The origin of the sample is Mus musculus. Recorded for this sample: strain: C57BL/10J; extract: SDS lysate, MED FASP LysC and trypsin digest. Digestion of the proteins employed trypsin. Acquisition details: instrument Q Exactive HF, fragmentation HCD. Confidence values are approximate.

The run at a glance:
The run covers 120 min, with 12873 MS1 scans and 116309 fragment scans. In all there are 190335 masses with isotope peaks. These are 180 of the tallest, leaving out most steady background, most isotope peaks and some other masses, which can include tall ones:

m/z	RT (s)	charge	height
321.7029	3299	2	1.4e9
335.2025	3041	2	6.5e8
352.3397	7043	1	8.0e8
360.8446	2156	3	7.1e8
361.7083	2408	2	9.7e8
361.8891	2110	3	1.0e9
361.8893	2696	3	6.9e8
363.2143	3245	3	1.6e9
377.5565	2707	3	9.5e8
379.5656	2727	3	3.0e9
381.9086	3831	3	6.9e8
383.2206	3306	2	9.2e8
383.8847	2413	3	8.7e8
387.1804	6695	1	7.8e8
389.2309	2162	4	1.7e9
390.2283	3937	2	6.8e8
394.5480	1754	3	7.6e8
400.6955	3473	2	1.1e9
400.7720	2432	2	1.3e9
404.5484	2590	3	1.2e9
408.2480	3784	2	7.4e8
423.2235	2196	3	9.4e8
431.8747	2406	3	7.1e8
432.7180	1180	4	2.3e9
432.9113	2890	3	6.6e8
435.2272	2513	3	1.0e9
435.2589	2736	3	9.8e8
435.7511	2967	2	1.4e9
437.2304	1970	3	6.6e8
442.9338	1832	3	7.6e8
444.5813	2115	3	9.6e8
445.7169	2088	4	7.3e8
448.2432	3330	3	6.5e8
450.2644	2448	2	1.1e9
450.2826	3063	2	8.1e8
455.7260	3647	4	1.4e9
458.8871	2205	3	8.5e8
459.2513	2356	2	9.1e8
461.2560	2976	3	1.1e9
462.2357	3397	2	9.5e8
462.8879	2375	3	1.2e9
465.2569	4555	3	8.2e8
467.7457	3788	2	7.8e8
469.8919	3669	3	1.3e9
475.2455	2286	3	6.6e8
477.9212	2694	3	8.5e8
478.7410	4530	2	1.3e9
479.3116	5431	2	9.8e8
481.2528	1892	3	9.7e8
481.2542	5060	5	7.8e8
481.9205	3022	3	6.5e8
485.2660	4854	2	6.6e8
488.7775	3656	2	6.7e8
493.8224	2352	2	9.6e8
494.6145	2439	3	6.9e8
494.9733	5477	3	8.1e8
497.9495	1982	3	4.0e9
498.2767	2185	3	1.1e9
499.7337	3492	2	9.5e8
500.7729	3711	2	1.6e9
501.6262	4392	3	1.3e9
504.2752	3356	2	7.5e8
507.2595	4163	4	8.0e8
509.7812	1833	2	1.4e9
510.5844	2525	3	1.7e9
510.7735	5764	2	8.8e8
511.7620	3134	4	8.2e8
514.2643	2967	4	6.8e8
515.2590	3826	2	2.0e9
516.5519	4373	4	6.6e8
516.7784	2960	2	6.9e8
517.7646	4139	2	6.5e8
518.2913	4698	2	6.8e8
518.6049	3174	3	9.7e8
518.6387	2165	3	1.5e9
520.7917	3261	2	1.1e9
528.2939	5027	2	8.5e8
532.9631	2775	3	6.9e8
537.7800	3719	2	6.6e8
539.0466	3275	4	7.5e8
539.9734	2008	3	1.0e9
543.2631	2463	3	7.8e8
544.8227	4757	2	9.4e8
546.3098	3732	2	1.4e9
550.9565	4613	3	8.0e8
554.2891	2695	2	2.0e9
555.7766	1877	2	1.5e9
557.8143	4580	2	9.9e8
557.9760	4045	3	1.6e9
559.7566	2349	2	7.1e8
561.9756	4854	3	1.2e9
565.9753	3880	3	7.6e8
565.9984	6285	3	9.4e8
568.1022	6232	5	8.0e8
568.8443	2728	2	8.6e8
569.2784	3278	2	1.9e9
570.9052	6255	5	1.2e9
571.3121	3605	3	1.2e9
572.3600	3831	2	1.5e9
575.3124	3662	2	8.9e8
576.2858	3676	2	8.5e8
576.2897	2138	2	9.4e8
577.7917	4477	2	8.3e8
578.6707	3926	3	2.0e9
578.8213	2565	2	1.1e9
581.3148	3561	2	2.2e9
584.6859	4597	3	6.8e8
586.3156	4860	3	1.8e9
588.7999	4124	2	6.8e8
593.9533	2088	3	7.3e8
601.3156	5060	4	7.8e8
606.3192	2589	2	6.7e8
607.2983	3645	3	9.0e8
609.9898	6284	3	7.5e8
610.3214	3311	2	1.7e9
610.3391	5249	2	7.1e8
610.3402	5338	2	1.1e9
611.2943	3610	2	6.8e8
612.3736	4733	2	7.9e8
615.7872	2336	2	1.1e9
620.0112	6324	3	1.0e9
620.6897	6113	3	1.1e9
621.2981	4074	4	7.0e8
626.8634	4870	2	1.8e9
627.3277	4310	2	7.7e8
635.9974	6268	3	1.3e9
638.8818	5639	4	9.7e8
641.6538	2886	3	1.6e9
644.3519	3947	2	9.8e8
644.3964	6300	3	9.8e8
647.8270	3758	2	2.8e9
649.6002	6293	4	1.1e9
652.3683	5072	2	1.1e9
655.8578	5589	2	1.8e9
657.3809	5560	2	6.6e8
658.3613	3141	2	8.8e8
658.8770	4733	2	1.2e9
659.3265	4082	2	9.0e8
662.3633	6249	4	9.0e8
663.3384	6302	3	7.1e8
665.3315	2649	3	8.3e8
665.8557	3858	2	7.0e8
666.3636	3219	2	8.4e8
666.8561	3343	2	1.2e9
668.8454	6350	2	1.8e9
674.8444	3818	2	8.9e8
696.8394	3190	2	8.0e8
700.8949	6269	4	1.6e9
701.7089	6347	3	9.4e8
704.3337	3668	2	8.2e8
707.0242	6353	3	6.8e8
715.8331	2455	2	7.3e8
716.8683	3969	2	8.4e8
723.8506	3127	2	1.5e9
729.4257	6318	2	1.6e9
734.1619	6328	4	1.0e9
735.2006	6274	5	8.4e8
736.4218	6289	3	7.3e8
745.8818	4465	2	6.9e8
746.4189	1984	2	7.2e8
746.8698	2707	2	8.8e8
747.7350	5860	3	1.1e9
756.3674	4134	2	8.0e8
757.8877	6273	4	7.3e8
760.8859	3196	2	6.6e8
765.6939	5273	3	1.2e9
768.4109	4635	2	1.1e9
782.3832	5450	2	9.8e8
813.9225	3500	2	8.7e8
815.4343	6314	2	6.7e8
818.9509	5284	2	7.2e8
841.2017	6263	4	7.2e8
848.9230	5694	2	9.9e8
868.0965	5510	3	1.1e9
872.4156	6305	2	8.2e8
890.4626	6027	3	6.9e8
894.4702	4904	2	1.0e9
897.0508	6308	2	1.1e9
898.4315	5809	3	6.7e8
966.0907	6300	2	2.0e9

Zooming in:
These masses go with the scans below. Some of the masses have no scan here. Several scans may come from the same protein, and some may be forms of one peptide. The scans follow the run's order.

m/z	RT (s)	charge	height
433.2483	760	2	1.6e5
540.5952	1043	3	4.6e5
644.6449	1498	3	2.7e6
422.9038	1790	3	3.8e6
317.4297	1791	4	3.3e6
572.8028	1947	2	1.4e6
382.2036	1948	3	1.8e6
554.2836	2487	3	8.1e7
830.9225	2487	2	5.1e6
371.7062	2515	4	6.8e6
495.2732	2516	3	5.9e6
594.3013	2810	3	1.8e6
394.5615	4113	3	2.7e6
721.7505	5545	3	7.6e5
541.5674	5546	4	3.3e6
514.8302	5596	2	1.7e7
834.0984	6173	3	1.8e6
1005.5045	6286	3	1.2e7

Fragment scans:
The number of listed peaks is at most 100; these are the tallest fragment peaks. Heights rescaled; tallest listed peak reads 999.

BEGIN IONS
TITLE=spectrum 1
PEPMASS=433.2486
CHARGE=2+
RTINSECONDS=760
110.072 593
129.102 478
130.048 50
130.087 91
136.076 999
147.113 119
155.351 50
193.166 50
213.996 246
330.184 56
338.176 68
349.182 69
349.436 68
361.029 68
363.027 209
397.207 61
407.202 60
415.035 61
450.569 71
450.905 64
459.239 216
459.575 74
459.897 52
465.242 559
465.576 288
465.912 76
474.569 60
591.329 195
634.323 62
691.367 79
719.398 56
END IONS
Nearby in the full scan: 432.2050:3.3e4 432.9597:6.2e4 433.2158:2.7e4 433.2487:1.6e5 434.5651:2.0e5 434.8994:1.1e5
Interpretation: unidentified

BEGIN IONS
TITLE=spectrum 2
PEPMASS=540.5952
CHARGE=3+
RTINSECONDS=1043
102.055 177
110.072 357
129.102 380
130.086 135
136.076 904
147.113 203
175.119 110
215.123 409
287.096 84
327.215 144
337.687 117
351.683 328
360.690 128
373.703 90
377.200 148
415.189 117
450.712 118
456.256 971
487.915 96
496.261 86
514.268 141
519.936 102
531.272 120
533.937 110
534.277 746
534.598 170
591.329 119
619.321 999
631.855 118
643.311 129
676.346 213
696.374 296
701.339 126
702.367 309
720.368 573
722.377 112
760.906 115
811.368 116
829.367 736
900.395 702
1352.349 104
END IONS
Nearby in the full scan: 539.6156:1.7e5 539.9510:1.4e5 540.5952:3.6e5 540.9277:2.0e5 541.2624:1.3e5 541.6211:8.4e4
Interpretation: RAVEYTAGEEHTEK (confident)
Protein: Arf-GAP with Rho-GAP domain, ANK repeat and PH domain-containing protein 2 (Arap2, Q8BZ05)
Assignments:
imm. E 102.06
imm. H 110.07
y1-18 129.10
y1-17 130.09
imm. Y 136.08
y1 147.11
b3 327.22
b6-18^2 351.68
b6^2 360.69
y3 377.20
y7^2 415.19
y8^2 450.71
b4 456.26
y4 514.27
parent-18^3 534.60
a5 591.33
b5 619.32
y5 643.31
b6-18 702.37
b6 720.37
y7-18 811.37
y7 829.37
y8 900.40

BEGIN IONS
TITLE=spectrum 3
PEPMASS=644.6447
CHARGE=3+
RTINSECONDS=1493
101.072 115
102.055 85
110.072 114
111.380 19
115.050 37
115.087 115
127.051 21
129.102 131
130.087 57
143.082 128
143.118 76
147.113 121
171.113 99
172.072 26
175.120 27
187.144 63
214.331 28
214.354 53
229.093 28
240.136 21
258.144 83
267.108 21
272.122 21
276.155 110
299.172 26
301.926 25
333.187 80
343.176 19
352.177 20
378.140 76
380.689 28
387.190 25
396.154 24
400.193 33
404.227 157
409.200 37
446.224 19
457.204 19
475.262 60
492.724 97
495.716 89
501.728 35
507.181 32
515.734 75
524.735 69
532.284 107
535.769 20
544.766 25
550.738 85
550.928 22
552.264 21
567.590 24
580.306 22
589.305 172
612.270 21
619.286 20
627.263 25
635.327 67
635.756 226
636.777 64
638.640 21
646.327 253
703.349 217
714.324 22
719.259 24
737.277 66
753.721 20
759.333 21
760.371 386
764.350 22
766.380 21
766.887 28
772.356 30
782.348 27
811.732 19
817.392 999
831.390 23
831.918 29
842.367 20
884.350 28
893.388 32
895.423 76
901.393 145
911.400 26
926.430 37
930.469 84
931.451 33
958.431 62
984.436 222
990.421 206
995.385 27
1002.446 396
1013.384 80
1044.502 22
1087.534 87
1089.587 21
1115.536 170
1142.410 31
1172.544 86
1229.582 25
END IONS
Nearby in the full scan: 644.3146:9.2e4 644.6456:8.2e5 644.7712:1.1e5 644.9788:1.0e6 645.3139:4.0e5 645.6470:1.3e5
Interpretation: AAEEARGSETLGGGGGGAAGTR (confident)
Protein: Sodium- and chloride-dependent GABA transporter 3 (Slc6a11, P31650)
Assignments:
imm. E 102.06
int(GG) 115.05
a2 115.09
b2 143.08
int(LG-28) 143.12
int(LG) 171.11
int(GGG) 172.07
y1 175.12
int(GGGG) 229.09
b3 272.12
y3 333.19
y9-18^2 343.18
y9^2 352.18
y10^2 380.69
y11-18^2 400.19
y4 404.23
y11^2 409.20
y5 475.26
b10-18^2 492.72
b10^2 501.73
y6 532.28
y7 589.31
parent-18^3 638.64
y8 646.33
y9 703.35
y10 760.37
y18^2 766.38
y18^2 13C 766.89
b8 772.36
y11 817.39
y20^2 895.42
b9 901.39
y12 930.47
b10-18 984.44
b10 1002.45
a11 1087.53
b11 1115.54
b12 1172.54
b13 1229.58

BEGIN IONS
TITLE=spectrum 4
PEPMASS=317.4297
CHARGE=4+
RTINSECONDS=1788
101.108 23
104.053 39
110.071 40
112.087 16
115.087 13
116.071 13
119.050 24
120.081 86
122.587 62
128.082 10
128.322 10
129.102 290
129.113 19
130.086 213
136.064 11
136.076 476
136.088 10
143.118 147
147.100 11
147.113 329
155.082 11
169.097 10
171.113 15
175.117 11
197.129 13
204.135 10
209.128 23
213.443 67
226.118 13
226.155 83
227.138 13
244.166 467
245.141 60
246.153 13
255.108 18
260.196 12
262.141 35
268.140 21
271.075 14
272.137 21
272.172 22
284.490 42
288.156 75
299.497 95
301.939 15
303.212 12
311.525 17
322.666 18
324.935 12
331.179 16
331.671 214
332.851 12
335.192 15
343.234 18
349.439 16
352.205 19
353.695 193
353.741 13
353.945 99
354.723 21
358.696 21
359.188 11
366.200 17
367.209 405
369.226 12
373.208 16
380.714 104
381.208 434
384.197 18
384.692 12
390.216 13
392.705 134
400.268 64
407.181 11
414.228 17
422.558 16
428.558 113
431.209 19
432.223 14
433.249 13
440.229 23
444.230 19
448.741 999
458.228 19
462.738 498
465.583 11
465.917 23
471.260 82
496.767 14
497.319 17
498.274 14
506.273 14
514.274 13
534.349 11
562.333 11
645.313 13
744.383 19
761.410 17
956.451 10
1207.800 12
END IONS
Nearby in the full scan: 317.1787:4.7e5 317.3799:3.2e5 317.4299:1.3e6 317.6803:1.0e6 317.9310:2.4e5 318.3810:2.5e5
Interpretation: FRDRSVYVPK (confident)
Protein: Serine/threonine-protein kinase MRCK alpha (Cdc42bpa, Q3UU96)
Assignments:
imm. K 101.11
imm. R-17 112.09
imm. F 120.08
y2^2 122.59
y1-18 129.10
imm. R 129.11
y1-17 130.09
imm. Y 136.08
y1 147.11
int(VP) 197.13
y2-18 226.16
y2-17 227.14
y2 244.17
y4-17^2 245.14
int(RD) 272.14
b4^2 288.16
b5-18^2 322.67
b5^2 331.67
y3 343.23
b6^2 381.21
b7^2 462.74
int(RSVY) 506.27
b5-17 645.31
b6-17 744.38
b6 761.41

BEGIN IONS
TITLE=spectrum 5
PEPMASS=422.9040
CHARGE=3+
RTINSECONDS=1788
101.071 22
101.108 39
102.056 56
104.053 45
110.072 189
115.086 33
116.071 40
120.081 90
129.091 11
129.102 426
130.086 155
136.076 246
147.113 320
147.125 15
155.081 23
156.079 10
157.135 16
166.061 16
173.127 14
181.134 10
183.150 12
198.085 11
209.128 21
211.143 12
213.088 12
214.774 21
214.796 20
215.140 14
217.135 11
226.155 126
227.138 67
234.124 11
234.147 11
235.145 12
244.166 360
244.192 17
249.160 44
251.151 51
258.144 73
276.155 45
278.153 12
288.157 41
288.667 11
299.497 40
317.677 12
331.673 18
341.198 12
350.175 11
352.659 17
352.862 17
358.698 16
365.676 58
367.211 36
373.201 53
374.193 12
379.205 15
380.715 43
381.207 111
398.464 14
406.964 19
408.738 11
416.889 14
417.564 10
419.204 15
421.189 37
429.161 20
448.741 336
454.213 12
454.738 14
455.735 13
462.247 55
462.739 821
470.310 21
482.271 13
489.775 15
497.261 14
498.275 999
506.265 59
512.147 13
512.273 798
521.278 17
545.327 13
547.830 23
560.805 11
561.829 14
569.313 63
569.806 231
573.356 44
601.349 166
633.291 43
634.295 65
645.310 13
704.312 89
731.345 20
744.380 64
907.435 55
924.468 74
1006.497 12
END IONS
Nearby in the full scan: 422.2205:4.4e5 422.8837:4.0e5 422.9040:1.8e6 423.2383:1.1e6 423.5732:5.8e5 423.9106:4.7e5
The same neutral mass as scan 4, in a different charge state and at about the same time. The peaks in common include scan 4's b4^2, b5^2, b6^2, b7^2, y1 and y2.
Interpretation: FRDRSVYVPK (confident)
Protein: Serine/threonine-protein kinase MRCK alpha (Cdc42bpa, Q3UU96)
Assignments:
imm. K 101.11
imm. F 120.08
y1-18 129.10
y1-17 130.09
imm. Y 136.08
y1 147.11
y2-18 226.16
y2-17 227.14
y2 244.17
b4^2 288.16
b5^2 331.67
b6^2 381.21
b3 419.20
b7^2 462.74
y8^2 482.27
b8^2 512.27
b9^2 560.81
b5-17 645.31
b6-17 744.38
b7-17 907.44
b7 924.47

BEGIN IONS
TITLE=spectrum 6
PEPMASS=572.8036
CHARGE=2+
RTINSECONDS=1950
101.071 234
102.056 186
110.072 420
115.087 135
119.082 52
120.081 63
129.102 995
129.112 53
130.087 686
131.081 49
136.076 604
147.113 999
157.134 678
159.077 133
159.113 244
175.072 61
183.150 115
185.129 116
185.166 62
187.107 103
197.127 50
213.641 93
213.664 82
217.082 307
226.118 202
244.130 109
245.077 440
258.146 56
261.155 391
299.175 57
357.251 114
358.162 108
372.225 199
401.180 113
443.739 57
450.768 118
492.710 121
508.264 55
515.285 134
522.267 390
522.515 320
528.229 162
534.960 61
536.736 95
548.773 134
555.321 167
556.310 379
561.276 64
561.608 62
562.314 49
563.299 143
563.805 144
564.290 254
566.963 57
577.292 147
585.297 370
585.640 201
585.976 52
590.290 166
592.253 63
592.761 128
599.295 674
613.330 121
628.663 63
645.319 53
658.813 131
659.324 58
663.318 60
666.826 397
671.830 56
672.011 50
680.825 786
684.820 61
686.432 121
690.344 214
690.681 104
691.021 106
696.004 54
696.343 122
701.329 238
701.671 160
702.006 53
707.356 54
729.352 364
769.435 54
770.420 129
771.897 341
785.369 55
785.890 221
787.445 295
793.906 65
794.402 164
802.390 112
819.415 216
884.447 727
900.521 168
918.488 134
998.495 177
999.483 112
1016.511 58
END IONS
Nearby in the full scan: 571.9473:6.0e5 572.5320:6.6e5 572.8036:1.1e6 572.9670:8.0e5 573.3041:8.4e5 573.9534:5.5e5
Interpretation: DEIVRVGDNK (confident)
Protein: Serine/threonine-protein kinase MRCK alpha (Cdc42bpa, Q3UU96)
Assignments:
imm. E 102.06
y1-18 129.10
imm. R 129.11
y1-17 130.09
y1 147.11
a2 217.08
y2-17 244.13
b2 245.08
y2 261.16
b3 358.16
y8^2 450.77
y9^2 515.29
parent-18^2 563.81
parent-17^2 564.29
b5 613.33
y7-17 770.42
y7 787.45
b8 884.45
y8 900.52
b9 998.50

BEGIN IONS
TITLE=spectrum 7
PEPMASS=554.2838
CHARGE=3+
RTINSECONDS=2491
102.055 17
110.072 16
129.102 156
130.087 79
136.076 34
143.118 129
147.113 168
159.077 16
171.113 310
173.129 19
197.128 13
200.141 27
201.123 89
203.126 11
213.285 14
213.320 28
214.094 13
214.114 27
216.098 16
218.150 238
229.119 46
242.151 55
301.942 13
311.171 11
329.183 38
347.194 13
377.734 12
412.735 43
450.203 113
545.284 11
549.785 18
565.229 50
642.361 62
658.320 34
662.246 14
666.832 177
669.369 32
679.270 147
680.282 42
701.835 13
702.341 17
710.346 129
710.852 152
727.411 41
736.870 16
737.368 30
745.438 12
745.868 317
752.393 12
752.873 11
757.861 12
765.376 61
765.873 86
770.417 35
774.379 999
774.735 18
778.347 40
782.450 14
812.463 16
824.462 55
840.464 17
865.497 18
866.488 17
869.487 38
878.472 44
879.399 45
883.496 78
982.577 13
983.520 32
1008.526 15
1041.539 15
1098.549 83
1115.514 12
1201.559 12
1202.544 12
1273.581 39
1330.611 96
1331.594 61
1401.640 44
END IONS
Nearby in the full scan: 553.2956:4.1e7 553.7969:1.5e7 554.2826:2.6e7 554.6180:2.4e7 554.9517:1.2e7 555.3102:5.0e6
Interpretation: LGASPRTVTVNDCEAK (confident)
Protein: Sodium- and chloride-dependent GABA transporter 3 (Slc6a11, P31650)
Assignments:
imm. E 102.06
y1-18 129.10
y1-17 130.09
a2 143.12
y1 147.11
int(AS) 159.08
b2 171.11
y2-18 200.14
y2-17 201.12
int(GAS) 216.10
y2 218.15
b3 242.15
b4-18 311.17
b4 329.18
y3 347.19
y4 450.20
y5 565.23
y12-17^2 658.32
y6-17 662.25
y12^2 666.83
y6 679.27
y13-17^2 701.84
y13-17^2 13C 702.34
y13^2 710.35
y13^2 13C 710.85
y14-18^2 736.87
y14-17^2 737.37
y14^2 745.87
b15^2 757.86
y15-18^2 765.38
y15-17^2 765.87
y15^2 774.38
y7 778.35
b8 782.45
b9-18 865.50
b9-17 866.49
y8 879.40
b9 883.50
b10 982.58

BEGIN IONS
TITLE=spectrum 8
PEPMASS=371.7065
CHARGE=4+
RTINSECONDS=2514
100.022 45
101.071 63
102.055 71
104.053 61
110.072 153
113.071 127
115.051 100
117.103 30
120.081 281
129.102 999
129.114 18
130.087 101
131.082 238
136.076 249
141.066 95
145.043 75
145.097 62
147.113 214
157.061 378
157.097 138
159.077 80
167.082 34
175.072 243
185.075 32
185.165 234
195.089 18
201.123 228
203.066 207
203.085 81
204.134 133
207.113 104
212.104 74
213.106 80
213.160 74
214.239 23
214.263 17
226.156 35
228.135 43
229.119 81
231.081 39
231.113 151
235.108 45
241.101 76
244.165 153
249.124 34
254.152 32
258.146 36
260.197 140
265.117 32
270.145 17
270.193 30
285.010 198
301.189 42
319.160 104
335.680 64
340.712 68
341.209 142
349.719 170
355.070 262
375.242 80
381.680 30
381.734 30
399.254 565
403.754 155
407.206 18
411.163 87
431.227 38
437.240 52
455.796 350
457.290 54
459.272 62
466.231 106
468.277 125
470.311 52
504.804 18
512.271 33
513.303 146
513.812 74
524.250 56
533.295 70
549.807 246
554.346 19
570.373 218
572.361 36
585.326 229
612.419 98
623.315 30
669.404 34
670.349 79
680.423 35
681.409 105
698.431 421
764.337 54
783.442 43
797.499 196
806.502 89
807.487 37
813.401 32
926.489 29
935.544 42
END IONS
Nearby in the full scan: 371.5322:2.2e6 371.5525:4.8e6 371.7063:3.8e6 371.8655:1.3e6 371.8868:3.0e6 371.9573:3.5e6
Interpretation: GVGTAYEGHVRIPK (confident)
Protein: Serine/threonine-protein kinase MRCK alpha (Cdc42bpa, Q3UU96)
Assignments:
imm. E 102.06
imm. H 110.07
a2 129.10
imm. R 129.11
y1-17 130.09
imm. Y 136.08
y1 147.11
b2 157.10
y2-18 226.16
y2 244.17
int(VGT) 258.15
y6^2 375.24
y7^2 403.75
y8-18^2 459.27
y8^2 468.28
y9^2 549.81
y10^2 585.33
y5 612.42
y7 806.50
y8 935.54

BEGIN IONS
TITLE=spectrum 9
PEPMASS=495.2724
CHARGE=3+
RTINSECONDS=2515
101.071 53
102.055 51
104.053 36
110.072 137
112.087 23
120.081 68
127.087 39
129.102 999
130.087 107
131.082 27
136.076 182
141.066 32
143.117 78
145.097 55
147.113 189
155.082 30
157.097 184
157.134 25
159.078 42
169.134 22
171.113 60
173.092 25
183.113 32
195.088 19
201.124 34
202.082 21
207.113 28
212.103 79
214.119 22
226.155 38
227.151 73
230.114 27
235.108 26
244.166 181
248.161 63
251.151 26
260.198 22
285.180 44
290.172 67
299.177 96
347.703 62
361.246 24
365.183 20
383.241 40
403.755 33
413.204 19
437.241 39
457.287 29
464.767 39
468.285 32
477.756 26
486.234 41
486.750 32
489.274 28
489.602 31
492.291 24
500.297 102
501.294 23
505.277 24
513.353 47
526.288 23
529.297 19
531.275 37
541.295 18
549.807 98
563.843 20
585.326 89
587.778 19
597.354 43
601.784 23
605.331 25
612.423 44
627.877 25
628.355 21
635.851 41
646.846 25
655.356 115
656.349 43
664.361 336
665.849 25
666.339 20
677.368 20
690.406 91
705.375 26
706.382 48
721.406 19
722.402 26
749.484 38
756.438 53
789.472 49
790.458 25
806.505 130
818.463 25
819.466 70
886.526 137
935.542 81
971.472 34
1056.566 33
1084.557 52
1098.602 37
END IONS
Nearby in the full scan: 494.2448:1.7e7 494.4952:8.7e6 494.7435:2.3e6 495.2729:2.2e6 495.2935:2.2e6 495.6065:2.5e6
The same neutral mass as scan 8, in a different charge state and at about the same time. The peaks in common include that scan's y1, y2, y5, y7, y7^2, y8, y9^2 and y10^2.
Interpretation: GVGTAYEGHVRIPK (confident)
Protein: Serine/threonine-protein kinase MRCK alpha (Cdc42bpa, Q3UU96)
Assignments:
imm. E 102.06
imm. H 110.07
imm. R-17 112.09
a2 129.10
y1-17 130.09
int(GT-28) 131.08
imm. Y 136.08
int(GT-18) 141.07
int(TA-28) 145.10
y1 147.11
int(TA-18) 155.08
b2 157.10
int(GT) 159.08
int(TA) 173.09
int(GH) 195.09
int(AY-28) 207.11
int(GTA-18) 212.10
b3 214.12
y2-18 226.16
int(GTA) 230.11
int(AY) 235.11
y2 244.17
y7^2 403.76
b10^2 486.23
parent-18^3 489.27
parent-17^3 489.60
y4 513.35
y9-17^2 541.30
y9^2 549.81
y10^2 585.33
y5 612.42
y11^2 635.85
y12-18^2 655.36
y12^2 664.36
y13-17^2 705.38
y6 749.48
y7-17 789.47
y7 806.51
y8 935.54
b10 971.47
y9 1098.60

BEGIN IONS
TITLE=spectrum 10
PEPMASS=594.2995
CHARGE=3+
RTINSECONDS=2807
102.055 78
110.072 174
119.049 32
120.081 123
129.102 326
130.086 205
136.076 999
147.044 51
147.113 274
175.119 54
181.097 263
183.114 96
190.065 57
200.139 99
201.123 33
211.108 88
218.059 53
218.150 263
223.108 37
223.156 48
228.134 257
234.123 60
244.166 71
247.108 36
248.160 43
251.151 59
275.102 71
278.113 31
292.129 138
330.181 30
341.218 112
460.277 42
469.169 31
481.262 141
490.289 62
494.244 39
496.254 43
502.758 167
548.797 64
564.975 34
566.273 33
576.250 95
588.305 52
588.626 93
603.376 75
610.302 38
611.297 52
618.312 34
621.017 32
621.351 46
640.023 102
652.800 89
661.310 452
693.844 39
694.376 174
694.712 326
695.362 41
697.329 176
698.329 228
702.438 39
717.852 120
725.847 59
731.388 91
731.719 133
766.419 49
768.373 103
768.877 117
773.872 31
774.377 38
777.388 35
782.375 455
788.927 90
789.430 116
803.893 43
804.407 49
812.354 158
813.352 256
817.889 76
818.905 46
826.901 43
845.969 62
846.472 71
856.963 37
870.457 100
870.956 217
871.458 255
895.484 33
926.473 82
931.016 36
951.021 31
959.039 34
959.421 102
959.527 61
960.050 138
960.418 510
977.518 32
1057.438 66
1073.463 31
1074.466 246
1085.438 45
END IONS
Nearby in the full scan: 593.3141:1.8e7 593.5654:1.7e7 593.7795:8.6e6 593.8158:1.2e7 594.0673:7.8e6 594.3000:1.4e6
Interpretation: YRYRHLDMADLEAK (probable)
Protein: 2-amino-3-ketobutyrate coenzyme A ligase, mitochondrial (Gcat, O88986)
Assignments:
imm. E 102.06
imm. H 110.07
y1-18 129.10
y1-17 130.09
imm. Y 136.08
y1 147.11
y2-18 200.14
y2-17 201.12
y2 218.15
y4 460.28
b7-17^2 494.24
b7^2 502.76
parent-17^3 588.63
b10-17^2 652.80
b10^2 661.31
b11^2 717.85
y7 777.39
b12^2 782.38
b13^2 817.89
Looks chimeric with: INFDSNSAYR/2 at m/z 593.78, with y1 175.12, b2 228.13, y4 496.25, y6 697.33, y7 812.35, y8 959.42, y9 1073.46

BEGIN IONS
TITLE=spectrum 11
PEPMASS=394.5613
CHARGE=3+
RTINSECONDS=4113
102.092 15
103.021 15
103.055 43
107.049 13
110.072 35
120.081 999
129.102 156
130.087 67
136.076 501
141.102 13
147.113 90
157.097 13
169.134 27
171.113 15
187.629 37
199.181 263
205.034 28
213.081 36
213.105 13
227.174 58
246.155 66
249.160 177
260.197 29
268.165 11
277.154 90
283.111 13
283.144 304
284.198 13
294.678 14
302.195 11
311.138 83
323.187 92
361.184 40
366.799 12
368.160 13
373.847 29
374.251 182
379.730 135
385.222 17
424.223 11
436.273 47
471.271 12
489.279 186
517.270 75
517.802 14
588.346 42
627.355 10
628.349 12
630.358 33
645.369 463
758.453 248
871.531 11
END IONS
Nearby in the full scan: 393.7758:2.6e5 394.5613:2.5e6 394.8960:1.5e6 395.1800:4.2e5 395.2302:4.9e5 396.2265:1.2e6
Interpretation: FYLLGVDARK (confident)
Protein: Sarcosine dehydrogenase, mitochondrial (Sardh, Q99LB7)
Assignments:
imm. F 120.08
y1-18 129.10
y1-17 130.09
imm. Y 136.08
y1 147.11
int(GV) 157.10
int(LG) 171.11
y3^2 187.63
int(LL-28) 199.18
int(LL) 227.17
int(YL-28) 249.16
int(YL) 277.15
a2 283.14
int(LLG) 284.20
y5^2 294.68
b2 311.14
y6^2 323.19
y3 374.25
y7^2 379.73
b3 424.22
y8^2 436.27
y4-18 471.27
y4 489.28
y9^2 517.80
y5 588.35
y6-18 627.36
y6-17 628.35
y6 645.37
y7 758.45
y8 871.53

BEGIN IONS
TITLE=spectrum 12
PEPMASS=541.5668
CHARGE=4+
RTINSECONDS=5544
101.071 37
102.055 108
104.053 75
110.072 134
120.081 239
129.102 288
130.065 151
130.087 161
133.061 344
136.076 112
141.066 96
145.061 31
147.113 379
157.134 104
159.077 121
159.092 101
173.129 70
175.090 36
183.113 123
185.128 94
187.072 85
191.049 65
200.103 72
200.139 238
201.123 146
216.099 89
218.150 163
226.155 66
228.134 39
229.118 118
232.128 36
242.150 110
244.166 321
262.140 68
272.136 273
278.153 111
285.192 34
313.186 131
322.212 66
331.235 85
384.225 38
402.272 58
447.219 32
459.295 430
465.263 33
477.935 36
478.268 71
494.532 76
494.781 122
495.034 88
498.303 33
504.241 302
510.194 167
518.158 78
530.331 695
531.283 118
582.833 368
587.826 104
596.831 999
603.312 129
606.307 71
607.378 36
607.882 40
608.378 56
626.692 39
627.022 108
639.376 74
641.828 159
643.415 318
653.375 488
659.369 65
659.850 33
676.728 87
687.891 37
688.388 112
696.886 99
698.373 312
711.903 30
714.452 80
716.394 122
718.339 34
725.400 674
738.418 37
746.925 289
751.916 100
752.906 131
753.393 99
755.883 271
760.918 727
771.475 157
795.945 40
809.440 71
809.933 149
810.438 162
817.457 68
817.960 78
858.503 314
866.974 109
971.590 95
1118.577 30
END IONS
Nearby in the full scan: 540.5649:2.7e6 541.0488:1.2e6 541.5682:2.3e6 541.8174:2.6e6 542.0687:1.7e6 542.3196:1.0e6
Interpretation: RDHRQVLSSLLSGALAGALAK (confident)
Protein: Mitochondrial coenzyme A transporter SLC25A42 (Slc25a42, Q8R0Y8)
Assignments:
imm. Q 101.07
imm. H 110.07
y1-18 129.10
y1-17 130.09
int(SG) 145.06
y1 147.11
int(AL-28) 157.13
int(AL) 185.13
int(AGA) 200.10
y2-18 200.14
y2-17 201.12
int(SGA) 216.10
y2 218.15
int(QV) 228.13
int(GAL) 242.15
b2 272.14
int(GALA) 313.19
y7^2 322.21
y3 331.24
y4 402.27
y5 459.30
y6 530.33
b9-18^2 531.28
b10-18^2 587.83
b10^2 596.83
y7 643.42
b11^2 653.38
b12-18^2 687.89
b12^2 696.89
y8 714.45
b13-18^2 716.39
b13^2 725.40
b14-18^2 751.92
b14^2 760.92
y9 771.48
b15^2 817.46
b15^2 13C 817.96
y10 858.50
y11 971.59

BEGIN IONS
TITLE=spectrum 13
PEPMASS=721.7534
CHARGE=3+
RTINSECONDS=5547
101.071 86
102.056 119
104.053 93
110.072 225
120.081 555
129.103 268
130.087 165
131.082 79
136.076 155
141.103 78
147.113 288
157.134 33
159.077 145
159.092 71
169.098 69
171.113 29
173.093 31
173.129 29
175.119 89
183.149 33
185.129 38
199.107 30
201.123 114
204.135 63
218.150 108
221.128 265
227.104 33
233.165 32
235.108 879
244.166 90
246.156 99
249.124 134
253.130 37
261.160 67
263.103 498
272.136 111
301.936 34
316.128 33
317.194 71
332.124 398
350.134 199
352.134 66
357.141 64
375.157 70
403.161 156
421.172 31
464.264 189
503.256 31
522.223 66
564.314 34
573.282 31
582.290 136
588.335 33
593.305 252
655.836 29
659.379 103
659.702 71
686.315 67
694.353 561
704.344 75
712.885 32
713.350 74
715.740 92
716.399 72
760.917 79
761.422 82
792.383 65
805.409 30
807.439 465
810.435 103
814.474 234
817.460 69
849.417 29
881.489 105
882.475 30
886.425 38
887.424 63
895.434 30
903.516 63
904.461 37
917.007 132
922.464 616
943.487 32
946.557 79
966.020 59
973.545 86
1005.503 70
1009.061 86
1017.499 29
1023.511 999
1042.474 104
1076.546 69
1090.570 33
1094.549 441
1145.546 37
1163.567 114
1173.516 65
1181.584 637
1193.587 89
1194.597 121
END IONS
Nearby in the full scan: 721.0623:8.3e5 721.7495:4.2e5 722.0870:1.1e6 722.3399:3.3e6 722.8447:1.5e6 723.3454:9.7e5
The same neutral mass as scan 12, at another charge and at about the same time. Shared peaks include scan 12's b2, b14^2, b15^2, y1 and y2.
Interpretation: RDHRQVLSSLLSGALAGALAK (probable)
Protein: Mitochondrial coenzyme A transporter SLC25A42 (Slc25a42, Q8R0Y8)
Assignments:
imm. Q 101.07
imm. H 110.07
y1-18 129.10
y1-17 130.09
y1 147.11
y2-17 201.12
y2 218.15
b2 272.14
parent-18^3 715.74
b13-18^2 716.40
b14^2 760.92
b14^2 13C 761.42
b15^2 817.46
b17^2 881.49
b18^2 917.01
y19^2 946.56
b19^2 973.55
b20^2 1009.06
Looks chimeric with: DFSATDLTEFAAR/2 at m/z 722.34, with y1 175.12, y2 246.16, b2 263.10, y3 317.19, b3 350.13, b4 421.17, y4 464.26, b5 522.22, y5 593.31, y6 694.35, y7 807.44, y8 922.46, y9 1023.51, y10 1094.55, y11 1181.58

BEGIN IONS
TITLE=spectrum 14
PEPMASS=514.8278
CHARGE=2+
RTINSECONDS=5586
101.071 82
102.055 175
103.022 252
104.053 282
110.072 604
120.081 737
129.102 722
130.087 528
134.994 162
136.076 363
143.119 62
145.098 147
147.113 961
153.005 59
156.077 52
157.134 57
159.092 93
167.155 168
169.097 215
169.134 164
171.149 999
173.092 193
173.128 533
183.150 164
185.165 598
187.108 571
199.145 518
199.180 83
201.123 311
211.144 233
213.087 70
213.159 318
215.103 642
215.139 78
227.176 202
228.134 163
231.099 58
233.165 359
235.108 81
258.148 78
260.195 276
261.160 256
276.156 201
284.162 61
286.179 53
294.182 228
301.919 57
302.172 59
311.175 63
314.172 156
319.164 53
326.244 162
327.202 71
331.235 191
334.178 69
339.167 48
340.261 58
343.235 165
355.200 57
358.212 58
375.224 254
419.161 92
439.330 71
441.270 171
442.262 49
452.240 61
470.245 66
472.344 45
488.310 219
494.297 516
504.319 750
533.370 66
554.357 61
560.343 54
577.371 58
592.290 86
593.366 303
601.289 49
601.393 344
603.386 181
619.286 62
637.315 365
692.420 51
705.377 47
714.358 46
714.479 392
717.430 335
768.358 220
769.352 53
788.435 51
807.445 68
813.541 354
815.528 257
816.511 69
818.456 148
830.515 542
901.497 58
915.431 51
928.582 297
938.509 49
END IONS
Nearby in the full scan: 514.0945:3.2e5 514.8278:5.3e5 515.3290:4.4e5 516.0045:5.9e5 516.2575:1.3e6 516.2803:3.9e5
Interpretation: VDVLLLVEK as its M+1 isotope (confident)
Protein: Arf-GAP with Rho-GAP domain, ANK repeat and PH domain-containing protein 2 (Arap2, Q8BZ05)
Assignments:
imm. E 102.06
y1-18 129.10
y1-17 130.09
y1 147.11
a2 187.11
b2 215.10
y2-18 258.15
y2 276.16
a3 286.18
b3 314.17
int(VLL) 326.24
int(LLL) 340.26
y3 375.22
int(VLLL) 439.33
int(DVLL) 441.27
y4 488.31
y5 601.39
y6 714.48
y7 813.54
y8 928.58

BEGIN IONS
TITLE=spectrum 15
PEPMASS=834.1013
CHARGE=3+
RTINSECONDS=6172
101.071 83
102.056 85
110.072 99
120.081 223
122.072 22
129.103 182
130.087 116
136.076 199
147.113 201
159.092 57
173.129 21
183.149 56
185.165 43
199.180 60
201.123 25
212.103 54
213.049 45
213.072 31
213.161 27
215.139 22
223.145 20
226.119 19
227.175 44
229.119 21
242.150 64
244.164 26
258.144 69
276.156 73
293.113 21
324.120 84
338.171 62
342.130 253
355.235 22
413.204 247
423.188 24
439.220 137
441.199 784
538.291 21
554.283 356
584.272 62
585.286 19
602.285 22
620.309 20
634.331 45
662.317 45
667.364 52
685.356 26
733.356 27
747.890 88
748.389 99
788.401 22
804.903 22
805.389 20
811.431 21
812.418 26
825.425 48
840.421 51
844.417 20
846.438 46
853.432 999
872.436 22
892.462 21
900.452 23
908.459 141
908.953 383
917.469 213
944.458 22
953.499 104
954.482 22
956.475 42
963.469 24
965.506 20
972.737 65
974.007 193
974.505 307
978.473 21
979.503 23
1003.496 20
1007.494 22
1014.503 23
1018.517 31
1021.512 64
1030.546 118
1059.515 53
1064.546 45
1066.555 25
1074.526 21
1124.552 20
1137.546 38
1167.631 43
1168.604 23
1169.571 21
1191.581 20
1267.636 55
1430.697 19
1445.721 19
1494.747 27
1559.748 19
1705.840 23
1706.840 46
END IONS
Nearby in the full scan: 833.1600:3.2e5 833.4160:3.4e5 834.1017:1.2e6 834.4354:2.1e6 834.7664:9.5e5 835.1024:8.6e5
Interpretation: (pyro)-QTEVLLQPNPNARIEEFVYEK (confident)
Protein: Endophilin-B1 (Sh3glb1, Q9JK48)
Assignments:
imm. Q 101.07
imm. E 102.06
imm. F 120.08
y1-18 129.10
y1-17 130.09
imm. Y 136.08
y1 147.11
int(VL-28) 185.17
int(LL-28) 199.18
int(EV-28) 201.12
int(PN) 212.10
int(VL) 213.16
int(QP) 226.12
int(LL) 227.18
int(EV) 229.12
int(LQ) 242.15
y2-18 258.14
y2 276.16
int(YE) 293.11
b3-18 324.12
b3 342.13
int(LLQ) 355.24
a4 413.20
b4-18 423.19
y3 439.22
b4 441.20
y4 538.29
b5 554.28
b6 667.36
y5 685.36
y12^2 747.89
y12^2 13C 748.39
y13^2 804.90
y14-18^2 844.42
y14^2 853.43
b8 892.46
b16^2 908.46
y15-17^2 908.95
y15^2 917.47
y16-17^2 965.51
y16^2 974.01
y16^2 13C 974.51
y17^2 1030.55
b20-18^2 1168.60
y12 1494.75
y14 1705.84
y14 13C 1706.84

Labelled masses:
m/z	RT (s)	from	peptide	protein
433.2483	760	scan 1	unassigned	-
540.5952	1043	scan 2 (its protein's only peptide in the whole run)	RAVEYTAGEEHTEK	Arap2 (rests on one peptide)
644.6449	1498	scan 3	AAEEARGSETLGGGGGGAAGTR	Slc6a11
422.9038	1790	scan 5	FRDRSVYVPK	Cdc42bpa
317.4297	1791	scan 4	FRDRSVYVPK	Cdc42bpa
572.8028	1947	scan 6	DEIVRVGDNK	Cdc42bpa
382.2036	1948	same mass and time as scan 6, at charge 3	DEIVRVGDNK	Cdc42bpa
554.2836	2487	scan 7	LGASPRTVTVNDCEAK	Slc6a11
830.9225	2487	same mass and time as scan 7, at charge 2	LGASPRTVTVNDCEAK	Slc6a11
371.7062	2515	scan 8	GVGTAYEGHVRIPK	Cdc42bpa
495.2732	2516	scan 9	GVGTAYEGHVRIPK	Cdc42bpa
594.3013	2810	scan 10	YRYRHLDMADLEAK	Gcat
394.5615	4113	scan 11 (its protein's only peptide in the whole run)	FYLLGVDARK	Sardh (rests on one peptide)
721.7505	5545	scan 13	RDHRQVLSSLLSGALAGALAK	Slc25a42
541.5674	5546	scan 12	RDHRQVLSSLLSGALAGALAK	Slc25a42
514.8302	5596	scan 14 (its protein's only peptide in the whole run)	VDVLLLVEK as its M+1 isotope	Arap2 (rests on one peptide)
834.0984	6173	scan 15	(pyro)-QTEVLLQPNPNARIEEFVYEK	Sh3glb1
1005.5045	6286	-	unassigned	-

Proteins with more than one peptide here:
- Scans 2 and 14: 2 peptides of Arf-GAP with Rho-GAP domain, ANK repeat and PH domain-containing protein 2 (Arap2, Q8BZ05). These scans cover residues 183-196 and 1076-1084 of its 1703 residues.
- Scans 3 and 7: 2 peptides of Sodium- and chloride-dependent GABA transporter 3 (Slc6a11, P31650). These scans cover residues 14-35 and 595-610 of its 627 residues.
- Scans 4, 5, 6, 8 and 9: 3 peptides of Serine/threonine-protein kinase MRCK alpha (Cdc42bpa, Q3UU96). These scans cover residues 1067-1080, 1195-1204 and 1244-1253 of its 1719 residues.